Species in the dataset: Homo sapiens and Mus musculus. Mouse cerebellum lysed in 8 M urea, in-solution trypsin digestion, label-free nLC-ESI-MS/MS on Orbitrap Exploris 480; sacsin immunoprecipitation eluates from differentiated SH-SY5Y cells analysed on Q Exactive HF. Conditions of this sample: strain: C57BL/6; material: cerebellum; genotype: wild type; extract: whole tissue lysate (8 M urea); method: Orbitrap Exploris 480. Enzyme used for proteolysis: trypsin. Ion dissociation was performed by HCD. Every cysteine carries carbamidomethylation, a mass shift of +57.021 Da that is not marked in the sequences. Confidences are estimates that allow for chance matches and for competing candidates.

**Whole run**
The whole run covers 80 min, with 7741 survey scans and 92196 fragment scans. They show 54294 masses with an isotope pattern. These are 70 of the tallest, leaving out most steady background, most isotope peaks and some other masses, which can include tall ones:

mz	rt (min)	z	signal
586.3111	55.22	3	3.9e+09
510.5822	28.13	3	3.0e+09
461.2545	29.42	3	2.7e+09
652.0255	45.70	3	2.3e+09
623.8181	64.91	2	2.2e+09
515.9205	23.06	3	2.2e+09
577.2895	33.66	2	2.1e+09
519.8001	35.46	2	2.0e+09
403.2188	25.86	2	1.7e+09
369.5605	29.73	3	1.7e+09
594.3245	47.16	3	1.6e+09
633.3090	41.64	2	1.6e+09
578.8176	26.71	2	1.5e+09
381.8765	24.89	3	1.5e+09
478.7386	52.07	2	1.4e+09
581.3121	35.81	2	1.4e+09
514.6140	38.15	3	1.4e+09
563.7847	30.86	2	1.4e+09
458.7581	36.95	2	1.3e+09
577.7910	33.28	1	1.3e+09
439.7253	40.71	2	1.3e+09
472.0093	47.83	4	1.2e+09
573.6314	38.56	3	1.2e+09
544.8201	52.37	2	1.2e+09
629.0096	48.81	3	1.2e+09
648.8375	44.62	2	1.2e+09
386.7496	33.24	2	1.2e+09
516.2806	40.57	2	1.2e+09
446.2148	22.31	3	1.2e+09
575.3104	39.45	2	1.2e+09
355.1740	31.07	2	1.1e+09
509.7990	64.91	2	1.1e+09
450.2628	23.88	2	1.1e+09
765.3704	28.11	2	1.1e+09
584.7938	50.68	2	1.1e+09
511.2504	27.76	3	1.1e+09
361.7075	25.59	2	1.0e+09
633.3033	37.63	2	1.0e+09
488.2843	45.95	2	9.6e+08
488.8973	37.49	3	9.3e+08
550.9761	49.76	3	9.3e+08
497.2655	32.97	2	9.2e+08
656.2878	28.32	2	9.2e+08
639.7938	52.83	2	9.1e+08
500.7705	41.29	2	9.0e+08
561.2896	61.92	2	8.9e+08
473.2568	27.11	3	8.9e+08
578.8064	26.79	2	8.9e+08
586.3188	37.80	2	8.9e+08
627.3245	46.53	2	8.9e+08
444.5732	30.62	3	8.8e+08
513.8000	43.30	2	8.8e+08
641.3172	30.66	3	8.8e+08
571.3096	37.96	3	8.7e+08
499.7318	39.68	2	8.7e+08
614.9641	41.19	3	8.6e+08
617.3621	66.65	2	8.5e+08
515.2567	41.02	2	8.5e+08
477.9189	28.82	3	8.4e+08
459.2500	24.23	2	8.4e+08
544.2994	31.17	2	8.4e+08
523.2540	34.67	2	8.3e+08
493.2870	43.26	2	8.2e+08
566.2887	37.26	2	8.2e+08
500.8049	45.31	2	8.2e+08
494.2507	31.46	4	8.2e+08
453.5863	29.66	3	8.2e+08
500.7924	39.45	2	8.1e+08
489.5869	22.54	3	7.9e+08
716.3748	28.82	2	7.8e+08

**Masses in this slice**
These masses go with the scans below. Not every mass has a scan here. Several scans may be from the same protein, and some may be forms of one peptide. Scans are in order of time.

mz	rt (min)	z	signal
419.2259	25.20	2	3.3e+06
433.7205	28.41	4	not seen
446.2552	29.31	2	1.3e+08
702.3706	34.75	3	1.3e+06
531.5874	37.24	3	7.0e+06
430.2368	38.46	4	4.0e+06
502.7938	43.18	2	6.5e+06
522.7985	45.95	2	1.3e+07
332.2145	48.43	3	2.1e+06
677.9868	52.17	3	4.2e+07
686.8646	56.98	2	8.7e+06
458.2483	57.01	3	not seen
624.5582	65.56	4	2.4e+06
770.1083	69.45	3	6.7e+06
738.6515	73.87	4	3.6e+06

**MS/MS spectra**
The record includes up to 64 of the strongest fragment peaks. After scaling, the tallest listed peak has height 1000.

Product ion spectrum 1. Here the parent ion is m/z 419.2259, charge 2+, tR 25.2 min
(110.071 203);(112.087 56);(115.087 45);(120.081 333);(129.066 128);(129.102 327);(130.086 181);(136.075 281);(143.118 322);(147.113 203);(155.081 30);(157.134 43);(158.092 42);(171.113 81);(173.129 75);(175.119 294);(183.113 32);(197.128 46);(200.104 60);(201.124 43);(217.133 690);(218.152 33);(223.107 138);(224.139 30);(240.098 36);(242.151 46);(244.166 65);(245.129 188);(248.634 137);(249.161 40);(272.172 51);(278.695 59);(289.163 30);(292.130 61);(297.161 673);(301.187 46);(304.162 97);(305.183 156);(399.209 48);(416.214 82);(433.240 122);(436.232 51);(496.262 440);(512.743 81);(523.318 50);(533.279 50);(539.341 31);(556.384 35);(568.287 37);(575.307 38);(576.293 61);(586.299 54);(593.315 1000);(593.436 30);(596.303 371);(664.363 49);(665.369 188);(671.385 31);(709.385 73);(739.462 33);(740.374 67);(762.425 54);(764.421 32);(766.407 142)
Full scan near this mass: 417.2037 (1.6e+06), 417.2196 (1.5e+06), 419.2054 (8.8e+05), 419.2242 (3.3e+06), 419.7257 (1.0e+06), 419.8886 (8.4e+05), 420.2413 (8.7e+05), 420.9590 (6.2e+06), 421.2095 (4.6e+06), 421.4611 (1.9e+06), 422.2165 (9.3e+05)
Fragment ions: y1-H2O 129.102 | y1-NH3 130.086 | imm(Y) 136.075 | y1 147.113 | b2-H2O 224.139 | b2 242.151 | y3 305.183 | y4-NH3 416.214 | y4 433.240 | b4 533.279 | b5-H2O 586.299 | y5 596.303 | y6 709.385
Rank 1: QLYQASK
Est. probability: 98%
Runners-up: nothing close

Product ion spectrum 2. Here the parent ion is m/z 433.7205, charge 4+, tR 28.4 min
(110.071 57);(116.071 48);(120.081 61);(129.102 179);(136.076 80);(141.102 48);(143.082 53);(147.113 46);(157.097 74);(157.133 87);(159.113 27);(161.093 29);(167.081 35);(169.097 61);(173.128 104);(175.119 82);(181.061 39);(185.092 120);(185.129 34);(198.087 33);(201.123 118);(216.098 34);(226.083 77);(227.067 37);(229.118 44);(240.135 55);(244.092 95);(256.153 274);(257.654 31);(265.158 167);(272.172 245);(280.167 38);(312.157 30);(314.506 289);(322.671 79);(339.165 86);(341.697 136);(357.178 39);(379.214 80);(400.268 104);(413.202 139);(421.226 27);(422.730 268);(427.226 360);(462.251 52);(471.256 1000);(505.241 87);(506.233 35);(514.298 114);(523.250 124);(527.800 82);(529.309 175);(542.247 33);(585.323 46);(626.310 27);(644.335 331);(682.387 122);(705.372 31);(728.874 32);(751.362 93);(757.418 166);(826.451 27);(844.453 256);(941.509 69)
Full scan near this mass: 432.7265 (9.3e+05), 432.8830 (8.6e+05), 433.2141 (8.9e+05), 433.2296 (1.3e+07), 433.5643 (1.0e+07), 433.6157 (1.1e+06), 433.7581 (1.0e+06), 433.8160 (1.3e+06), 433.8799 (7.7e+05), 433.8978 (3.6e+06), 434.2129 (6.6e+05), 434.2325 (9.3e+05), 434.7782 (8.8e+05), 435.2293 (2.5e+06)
Fragment ions: no ion series assigned
Rank 1: no reliable match

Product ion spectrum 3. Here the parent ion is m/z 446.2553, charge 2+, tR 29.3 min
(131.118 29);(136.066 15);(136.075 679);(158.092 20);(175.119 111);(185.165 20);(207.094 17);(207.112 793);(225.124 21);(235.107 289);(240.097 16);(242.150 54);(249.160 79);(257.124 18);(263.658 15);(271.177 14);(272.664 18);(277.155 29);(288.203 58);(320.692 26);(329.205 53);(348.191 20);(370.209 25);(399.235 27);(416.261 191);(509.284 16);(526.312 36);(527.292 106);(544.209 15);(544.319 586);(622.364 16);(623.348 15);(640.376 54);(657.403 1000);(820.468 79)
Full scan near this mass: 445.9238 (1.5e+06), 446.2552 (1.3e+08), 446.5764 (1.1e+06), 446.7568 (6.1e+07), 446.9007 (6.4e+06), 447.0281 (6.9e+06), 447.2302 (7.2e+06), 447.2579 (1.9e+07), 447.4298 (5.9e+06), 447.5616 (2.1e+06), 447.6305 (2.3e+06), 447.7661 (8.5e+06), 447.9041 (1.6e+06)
Fragment ions: imm(Y) 136.075 | y1-NH3 158.092 | y1 175.119 | a2 207.112 | b2 235.107 | int. LQ 242.150 | int. YL-CO 249.160 | int. QQ 257.124 | y2-NH3 271.177 | y4²⁺ 272.664 | int. YL 277.155 | y2 288.203 | y5-NH3²⁺ 320.692 | y5²⁺ 329.205 | b3 348.191 | int. LQQ 370.209 | y3-NH3 399.235 | y3 416.261 | y4-H2O 526.312 | y4-NH3 527.292 | y4 544.319 | y5-NH3 640.376 | y5 657.403 | y6 820.468
Rank 1: AYLQQLR
Est. probability: 99%
Runners-up: nothing close

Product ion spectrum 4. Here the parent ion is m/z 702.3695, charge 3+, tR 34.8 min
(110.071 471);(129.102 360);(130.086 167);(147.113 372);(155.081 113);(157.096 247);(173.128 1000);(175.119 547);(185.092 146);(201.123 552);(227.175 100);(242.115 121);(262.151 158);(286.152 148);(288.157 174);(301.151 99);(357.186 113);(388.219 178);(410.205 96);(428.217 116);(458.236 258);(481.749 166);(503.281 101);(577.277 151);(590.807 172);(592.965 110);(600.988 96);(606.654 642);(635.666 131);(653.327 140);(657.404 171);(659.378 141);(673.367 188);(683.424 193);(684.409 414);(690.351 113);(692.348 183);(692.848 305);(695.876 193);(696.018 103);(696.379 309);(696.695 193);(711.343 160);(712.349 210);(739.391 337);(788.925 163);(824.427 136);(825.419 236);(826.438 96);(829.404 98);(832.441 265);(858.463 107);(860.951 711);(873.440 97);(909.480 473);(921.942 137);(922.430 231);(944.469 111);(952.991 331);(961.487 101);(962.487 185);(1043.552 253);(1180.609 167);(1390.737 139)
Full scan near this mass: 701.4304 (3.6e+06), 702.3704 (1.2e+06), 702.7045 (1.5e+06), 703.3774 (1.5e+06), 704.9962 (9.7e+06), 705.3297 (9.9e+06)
Fragment ions: imm(H) 110.071 | y1-H2O 129.102 | y1-NH3 130.086 | y1 147.113 | int. PG 155.081 | int. SP-CO 157.096 | a2 173.128 | int. SP 185.092 | b2 201.123 | int. SPG 242.115 | b3 288.157 | int. QAVE 428.217 | y4 503.281 | y11²⁺ 590.807 | y18³⁺ 606.654 | y19³⁺ 635.666 | y13²⁺ 695.876 | y13²⁺ isotope 696.379 | p-NH3³⁺ 696.695 | y14²⁺ 739.391 | y15²⁺ 788.925 | y16²⁺ 832.441 | y8 858.463 | y17²⁺ 860.951 | y18²⁺ 909.480 | y19²⁺ 952.991 | y10 1043.552 | y11 1180.609 | y13 1390.737
Rank 1: TVSPGSVSPIHGQGQAVENLK
Est. probability: 99%
Runners-up: nothing close

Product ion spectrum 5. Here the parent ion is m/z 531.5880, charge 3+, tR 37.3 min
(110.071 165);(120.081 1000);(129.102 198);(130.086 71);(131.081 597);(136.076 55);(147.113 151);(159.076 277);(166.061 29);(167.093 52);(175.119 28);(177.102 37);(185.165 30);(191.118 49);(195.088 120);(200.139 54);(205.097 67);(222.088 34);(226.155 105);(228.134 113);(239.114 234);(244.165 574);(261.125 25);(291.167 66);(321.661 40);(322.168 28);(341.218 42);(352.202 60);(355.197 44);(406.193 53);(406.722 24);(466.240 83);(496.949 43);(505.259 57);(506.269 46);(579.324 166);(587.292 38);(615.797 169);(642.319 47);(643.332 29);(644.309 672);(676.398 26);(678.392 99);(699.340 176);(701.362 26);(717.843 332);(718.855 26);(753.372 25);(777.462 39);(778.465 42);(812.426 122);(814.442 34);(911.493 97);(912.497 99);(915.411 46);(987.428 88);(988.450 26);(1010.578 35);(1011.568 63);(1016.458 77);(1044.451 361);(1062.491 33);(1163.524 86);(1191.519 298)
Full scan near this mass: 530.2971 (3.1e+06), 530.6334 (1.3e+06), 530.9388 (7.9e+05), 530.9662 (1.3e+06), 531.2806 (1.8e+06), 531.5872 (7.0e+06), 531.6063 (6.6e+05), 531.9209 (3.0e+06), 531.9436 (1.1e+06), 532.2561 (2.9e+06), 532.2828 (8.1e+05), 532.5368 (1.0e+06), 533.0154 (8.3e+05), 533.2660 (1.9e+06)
Fragment ions: imm(F) 120.081 | y1-H2O 129.102 | y1-NH3 130.086 | a2 131.081 | imm(Y) 136.076 | y1 147.113 | b2 159.076 | int. FG-CO 177.102 | int. FG 205.097 | y2-H2O 226.155 | y2 244.165 | y3-H2O 355.197 | y10²⁺ 587.292 | y11²⁺ 615.797 | y12²⁺ 644.309 | y13²⁺ 717.843 | b10 1016.458
Rank 1: SAFGGGYYRGGFEPK
Est. probability: 99%
Runners-up: nothing close

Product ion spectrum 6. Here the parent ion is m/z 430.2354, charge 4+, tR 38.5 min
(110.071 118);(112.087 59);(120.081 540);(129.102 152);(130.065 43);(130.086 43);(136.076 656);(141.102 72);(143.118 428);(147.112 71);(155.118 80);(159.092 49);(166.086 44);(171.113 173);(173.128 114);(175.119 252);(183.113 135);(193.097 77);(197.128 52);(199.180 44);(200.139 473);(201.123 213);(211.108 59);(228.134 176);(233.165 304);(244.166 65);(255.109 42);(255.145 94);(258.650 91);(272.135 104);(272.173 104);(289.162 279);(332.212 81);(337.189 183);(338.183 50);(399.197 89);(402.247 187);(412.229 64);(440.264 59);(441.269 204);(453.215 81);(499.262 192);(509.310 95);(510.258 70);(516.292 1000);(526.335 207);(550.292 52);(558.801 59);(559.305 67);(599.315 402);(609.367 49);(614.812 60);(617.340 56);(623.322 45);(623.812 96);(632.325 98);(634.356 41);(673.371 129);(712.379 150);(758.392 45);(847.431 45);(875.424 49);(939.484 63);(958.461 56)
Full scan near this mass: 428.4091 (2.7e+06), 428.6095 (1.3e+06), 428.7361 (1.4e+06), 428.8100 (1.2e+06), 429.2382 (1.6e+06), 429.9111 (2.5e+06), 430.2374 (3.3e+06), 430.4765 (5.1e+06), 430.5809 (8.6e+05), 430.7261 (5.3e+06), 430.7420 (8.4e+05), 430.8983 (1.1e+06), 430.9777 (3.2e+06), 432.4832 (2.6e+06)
Fragment ions: imm(R-NH3) 112.087 | y1 175.119 | int. GLG 228.134 | y5²⁺ 258.650 | y4 402.247 | y5-NH3 499.262 | b5 516.292 | b6-H2O 599.315 | b6 617.340
Rank 1: LMSALTQLKESNGLGR
Est. probability: 90%
Runners-up: nothing close

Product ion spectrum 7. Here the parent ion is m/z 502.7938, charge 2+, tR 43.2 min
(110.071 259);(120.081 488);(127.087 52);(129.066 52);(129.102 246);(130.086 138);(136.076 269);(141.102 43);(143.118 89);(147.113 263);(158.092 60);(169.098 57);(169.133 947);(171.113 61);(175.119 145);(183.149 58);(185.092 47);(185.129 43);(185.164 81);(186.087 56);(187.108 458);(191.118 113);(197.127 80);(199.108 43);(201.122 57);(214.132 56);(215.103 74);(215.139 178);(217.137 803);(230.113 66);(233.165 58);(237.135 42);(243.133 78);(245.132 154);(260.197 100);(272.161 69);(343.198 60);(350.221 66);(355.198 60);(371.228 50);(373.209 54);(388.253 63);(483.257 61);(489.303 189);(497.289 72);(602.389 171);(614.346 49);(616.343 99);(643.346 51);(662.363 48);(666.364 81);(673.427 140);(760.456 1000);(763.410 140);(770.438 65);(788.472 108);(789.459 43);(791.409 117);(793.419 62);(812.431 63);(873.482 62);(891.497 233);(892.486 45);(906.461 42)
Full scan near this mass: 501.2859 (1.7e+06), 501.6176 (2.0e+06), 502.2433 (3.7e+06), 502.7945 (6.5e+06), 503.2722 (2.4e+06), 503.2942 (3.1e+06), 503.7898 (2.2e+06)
Fragment ions: y1-H2O 129.102 | y1-NH3 130.086 | y1 147.113 | a2 217.137 | b2 245.132 | y2 260.197 | int. SAL 272.161 | int. LTQ 343.198 | y3-NH3 371.228 | int. SALT 373.209 | y3 388.253 | y4 489.303 | y5 602.389 | y6 673.427 | y7 760.456 | y8-H2O 873.482 | y8 891.497
Rank 1: LMSALTQLK
Est. probability: 99%
Runners-up: nothing close

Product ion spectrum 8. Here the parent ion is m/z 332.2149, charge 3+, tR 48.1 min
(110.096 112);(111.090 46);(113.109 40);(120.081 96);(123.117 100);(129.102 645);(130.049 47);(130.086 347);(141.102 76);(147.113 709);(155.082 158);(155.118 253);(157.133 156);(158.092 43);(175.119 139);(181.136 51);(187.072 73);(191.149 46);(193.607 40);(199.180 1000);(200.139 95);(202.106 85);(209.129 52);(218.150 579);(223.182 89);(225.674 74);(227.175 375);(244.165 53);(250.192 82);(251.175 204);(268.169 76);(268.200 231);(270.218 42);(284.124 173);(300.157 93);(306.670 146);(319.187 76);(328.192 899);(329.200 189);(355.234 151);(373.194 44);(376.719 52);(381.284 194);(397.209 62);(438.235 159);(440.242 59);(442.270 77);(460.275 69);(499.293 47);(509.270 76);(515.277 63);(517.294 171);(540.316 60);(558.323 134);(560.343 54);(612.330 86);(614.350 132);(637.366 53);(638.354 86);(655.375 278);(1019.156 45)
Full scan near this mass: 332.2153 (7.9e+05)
Fragment ions: no ion series assigned
Rank 1: not identified

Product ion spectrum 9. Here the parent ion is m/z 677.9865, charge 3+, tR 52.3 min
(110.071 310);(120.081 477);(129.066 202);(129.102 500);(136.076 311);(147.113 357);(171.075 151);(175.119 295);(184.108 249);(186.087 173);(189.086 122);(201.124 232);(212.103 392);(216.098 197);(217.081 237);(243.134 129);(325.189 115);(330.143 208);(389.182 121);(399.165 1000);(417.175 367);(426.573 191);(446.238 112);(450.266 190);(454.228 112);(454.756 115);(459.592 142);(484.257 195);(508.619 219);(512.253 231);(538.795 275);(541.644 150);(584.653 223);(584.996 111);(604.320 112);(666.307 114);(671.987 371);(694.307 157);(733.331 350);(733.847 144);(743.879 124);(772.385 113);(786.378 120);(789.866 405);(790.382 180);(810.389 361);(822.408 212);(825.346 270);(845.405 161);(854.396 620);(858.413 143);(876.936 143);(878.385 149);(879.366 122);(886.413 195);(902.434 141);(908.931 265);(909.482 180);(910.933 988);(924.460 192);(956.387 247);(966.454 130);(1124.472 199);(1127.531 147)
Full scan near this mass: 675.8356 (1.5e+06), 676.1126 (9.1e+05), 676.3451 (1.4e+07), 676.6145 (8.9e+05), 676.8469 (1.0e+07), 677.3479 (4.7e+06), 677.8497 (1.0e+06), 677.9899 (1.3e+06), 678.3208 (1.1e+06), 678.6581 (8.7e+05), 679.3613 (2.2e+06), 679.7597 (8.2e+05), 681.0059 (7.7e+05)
Fragment ions: y1 175.119 | a2 184.108 | b2 212.103 | b3 325.189 | b8-NH3²⁺ 446.238 | b4 454.228 | b8²⁺ 454.756 | b10²⁺ 538.795 | b11²⁺ 604.320 | p-H2O³⁺ 671.987 | y5 694.307 | y12²⁺ 733.331 | y13²⁺ 789.866 | y6 825.346 | y14-H2O²⁺ 845.405 | y14²⁺ 854.396 | y15-NH3²⁺ 902.434 | y15²⁺ 910.933 | y7 956.387 | y9 1124.472
Rank 1: QT[Dehydrated]LELARNPAMMQEMMR
Est. probability: 45%
Runners-up: QT[Dehydrated]LEIARNPAMMQEMMR (confidence 45%); another sequence or form (confidence 10%)

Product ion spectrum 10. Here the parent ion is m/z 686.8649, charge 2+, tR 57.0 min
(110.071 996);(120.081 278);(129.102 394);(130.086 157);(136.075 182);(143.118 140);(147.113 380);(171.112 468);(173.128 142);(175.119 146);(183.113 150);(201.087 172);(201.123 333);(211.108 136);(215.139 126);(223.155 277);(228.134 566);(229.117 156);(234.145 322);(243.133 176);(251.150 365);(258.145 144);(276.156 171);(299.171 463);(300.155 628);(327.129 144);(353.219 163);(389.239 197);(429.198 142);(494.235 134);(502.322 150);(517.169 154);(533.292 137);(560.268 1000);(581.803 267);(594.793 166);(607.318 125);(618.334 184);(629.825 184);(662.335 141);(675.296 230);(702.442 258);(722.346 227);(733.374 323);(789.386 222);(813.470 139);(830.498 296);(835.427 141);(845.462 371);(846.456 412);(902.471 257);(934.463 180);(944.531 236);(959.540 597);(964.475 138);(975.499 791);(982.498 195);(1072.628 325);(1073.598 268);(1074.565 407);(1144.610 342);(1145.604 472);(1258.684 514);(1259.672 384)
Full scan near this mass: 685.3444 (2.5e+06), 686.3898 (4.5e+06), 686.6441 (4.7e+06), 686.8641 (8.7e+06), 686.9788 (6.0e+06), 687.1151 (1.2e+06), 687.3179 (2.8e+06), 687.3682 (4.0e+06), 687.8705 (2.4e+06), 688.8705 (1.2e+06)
Fragment ions: y1-H2O 129.102 | y1-NH3 130.086 | y1 147.113 | b2-NH3 211.108 | b2 228.134 | y2-H2O 258.145 | y2 276.156 | b3 299.171 | int. AVE 300.155 | y3 389.239 | y5 533.292 | y6 662.335 | y7 733.374 | y8 846.456 | y9 975.499 | y10 1074.565 | y11 1145.604
Rank 1: INAVELAEGSLEK
Est. probability: 90%
Runners-up: nothing close

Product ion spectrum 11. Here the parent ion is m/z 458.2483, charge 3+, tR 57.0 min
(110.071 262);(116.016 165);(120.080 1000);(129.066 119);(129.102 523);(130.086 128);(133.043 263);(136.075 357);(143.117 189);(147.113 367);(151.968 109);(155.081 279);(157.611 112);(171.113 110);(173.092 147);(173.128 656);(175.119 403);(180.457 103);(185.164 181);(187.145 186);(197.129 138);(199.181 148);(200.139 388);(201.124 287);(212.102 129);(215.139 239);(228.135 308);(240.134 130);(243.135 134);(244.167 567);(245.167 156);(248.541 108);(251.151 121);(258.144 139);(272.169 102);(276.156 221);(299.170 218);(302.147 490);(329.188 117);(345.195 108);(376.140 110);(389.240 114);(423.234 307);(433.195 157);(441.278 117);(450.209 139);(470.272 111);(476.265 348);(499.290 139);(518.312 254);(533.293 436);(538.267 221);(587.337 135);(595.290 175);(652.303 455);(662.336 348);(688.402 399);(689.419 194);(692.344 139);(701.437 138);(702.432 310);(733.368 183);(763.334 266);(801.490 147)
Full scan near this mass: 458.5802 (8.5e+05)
Same neutral mass as scan 10, in a different charge state and at about the same time. The peaks in common include that scan's b2, b3, y1, y2, y3, y5, y6 and y7.
Fragment ions: y1-H2O 129.102 | y1-NH3 130.086 | y1 147.113 | a2 200.139 | b2 228.135 | y2-H2O 258.144 | y2 276.156 | b3 299.170 | y3 389.240 | y4 476.265 | y5 533.293 | y6 662.336 | y7 733.368
Rank 1: INAVELAEGSLEK
Est. probability: 99%
Runners-up: nothing close

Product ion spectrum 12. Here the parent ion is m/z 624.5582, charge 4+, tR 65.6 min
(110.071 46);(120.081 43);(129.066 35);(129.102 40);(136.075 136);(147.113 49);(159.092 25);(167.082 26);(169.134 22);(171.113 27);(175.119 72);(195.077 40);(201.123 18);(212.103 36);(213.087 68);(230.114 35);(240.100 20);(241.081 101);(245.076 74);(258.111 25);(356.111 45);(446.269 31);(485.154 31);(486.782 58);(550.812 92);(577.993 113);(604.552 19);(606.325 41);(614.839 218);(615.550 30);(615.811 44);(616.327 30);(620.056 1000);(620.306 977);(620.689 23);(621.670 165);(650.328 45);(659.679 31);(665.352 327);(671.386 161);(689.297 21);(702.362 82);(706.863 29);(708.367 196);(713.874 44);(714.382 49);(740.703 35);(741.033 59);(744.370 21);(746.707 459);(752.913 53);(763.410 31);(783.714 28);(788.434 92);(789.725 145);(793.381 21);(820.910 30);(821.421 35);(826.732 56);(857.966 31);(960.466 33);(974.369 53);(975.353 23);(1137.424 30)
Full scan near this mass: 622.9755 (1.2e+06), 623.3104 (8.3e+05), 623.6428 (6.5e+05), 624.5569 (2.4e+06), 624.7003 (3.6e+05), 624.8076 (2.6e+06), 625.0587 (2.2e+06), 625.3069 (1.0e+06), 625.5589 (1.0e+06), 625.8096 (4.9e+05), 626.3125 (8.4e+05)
Fragment ions: imm(Y) 136.075 | int. GL 171.113 | y1 175.119 | a2 230.114 | b2-H2O 240.100 | b2-NH3 241.081 | int. ED 245.076 | b2 258.111 | b3-NH3 356.111 | y4 446.269 | b4-NH3 485.154 | y8²⁺ 486.782 | y9²⁺ 550.812 | y14³⁺ 577.993 | y10-NH3²⁺ 606.325 | y10²⁺ 614.839 | p-H2O⁴⁺ 620.056 | p-NH3⁴⁺ 620.306 | y15³⁺ 621.670 | y16³⁺ 665.352 | y11²⁺ 671.386 | b11-H2O²⁺ 689.297 | y17³⁺ 708.367 | y18³⁺ 746.707 | y12²⁺ 752.913 | y13²⁺ 788.434 | y19³⁺ 789.725 | y14-NH3²⁺ 857.966 | b8-NH3 974.369 | b9-NH3 1137.424
Rank 1: QEDEMMRAYLQQLRQETGLR
Est. probability: 99%
Runners-up: nothing close

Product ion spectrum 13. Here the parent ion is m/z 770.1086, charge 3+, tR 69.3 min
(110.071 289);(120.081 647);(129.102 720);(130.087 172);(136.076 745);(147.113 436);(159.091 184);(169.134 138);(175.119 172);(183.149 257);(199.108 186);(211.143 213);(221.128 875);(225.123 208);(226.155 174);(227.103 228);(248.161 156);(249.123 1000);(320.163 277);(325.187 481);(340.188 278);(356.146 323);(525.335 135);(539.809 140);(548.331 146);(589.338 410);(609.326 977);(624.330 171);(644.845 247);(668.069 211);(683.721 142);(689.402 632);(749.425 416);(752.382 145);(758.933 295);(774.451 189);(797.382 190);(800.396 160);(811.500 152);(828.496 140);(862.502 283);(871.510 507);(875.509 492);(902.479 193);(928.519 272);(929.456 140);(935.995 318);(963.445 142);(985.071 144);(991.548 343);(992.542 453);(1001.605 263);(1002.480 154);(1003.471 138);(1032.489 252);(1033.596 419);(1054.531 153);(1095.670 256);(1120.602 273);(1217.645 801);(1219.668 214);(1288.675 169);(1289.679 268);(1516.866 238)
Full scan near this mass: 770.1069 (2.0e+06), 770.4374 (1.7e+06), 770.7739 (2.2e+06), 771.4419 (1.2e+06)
Fragment ions: imm(F) 120.081 | y1-H2O 129.102 | y1-NH3 130.087 | y1 147.113 | b2-H2O 225.123 | int. PLN 325.187 | b3 340.188 | y5 589.338 | y19³⁺ 689.402 | y14²⁺ 758.933 | y7 774.451 | y8-CH4SO 811.500 | y16-H2O²⁺ 862.502 | y16²⁺ 871.510 | y8 875.509 | y17²⁺ 928.519 | y18²⁺ 985.071 | y19²⁺ 1033.596 | y14 1516.866
Rank 1: [Acetyl]-SLPLNPKPFLNGLTGKPVM[Oxidation]VK
Est. probability: 90%
Runners-up: nothing close
Another precursor seems to contribute: TFAPEEISAMVLTK/2 at m/z 768.90, with y2 248.161 | b2 249.123 | b3 320.163 | y7 749.425 | y9 991.548 | y11 1217.645

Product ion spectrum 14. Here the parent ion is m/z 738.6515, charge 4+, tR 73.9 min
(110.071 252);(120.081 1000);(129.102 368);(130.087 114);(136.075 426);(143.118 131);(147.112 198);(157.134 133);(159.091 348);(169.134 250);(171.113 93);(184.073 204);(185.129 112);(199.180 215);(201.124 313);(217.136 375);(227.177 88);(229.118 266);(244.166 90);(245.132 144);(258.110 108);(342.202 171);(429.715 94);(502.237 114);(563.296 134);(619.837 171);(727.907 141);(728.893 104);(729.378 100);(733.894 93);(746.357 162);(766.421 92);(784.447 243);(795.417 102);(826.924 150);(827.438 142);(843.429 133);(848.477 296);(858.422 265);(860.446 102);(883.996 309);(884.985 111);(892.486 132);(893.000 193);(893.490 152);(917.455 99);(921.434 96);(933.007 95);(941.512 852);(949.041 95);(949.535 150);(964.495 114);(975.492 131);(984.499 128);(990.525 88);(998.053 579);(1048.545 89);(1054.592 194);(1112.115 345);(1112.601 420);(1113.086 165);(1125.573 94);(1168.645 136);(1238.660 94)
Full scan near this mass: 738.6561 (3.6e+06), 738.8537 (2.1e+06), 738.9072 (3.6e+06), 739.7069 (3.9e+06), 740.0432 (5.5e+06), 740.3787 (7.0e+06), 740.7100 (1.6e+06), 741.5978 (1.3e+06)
Fragment ions: y1-H2O 129.102 | y1-NH3 130.087 | y1 147.112 | a2 217.136 | b2 245.132 | int. LLD 342.202 | b4 502.237 | y13²⁺ 727.907 | y14²⁺ 784.447 | b7 843.429 | y15²⁺ 848.477 | y16²⁺ 883.996 | y17²⁺ 941.512 | y18²⁺ 998.053 | y19²⁺ 1054.592 | y20²⁺ 1112.115 | y21²⁺ 1168.645
Rank 1: LMEQLLDILDAQLQALRPIERESAGK at M+1
Est. probability: 75%
Runners-up: LMEQ[Deamidated]LLDILDAQLQALRPIERESAGK (confidence 15%)

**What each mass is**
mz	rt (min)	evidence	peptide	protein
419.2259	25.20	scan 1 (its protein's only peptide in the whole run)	QLYQASK	CCDC136 (rests on one peptide)
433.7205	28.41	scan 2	unknown	-
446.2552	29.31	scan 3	AYLQQLR	Arpc3
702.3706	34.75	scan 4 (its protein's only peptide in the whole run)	TVSPGSVSPIHGQGQAVENLK	Itsn2 (rests on one peptide)
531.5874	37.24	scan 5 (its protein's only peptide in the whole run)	SAFGGGYYRGGFEPK	Dnajc19 (rests on one peptide)
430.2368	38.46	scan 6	LMSALTQLKESNGLGR	a variant or close relative of Dab2ip
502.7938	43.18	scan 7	LMSALTQLK	Dab2ip
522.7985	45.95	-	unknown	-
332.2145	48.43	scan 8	unknown	-
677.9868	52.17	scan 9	QT[Dehydrated]LELARNPAMMQEMMR (I or L uncertain)	Ubqln1 (or a close relative)
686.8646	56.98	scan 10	INAVELAEGSLEK	Tcp11l1
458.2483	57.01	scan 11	INAVELAEGSLEK	Tcp11l1
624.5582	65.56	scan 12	QEDEMMRAYLQQLRQETGLR	Arpc3
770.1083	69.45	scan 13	[Acetyl]-SLPLNPKPFLNGLTGKPVM[Oxidation]VK	Snrpf
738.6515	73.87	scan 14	LMEQLLDILDAQLQALRPIERESAGK at M+1 (uncertain)	Adgrl1

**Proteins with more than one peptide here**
- Scans 3 and 12: 2 peptides of Actin-related protein 2/3 complex subunit 3 (Arpc3, Q9JM76). These scans cover residues 124-143 of its 178 residues.
- Scans 6 and 7: 2 peptides of Disabled homolog 2-interacting protein (Dab2ip, Q3UHC7) or of its close relatives.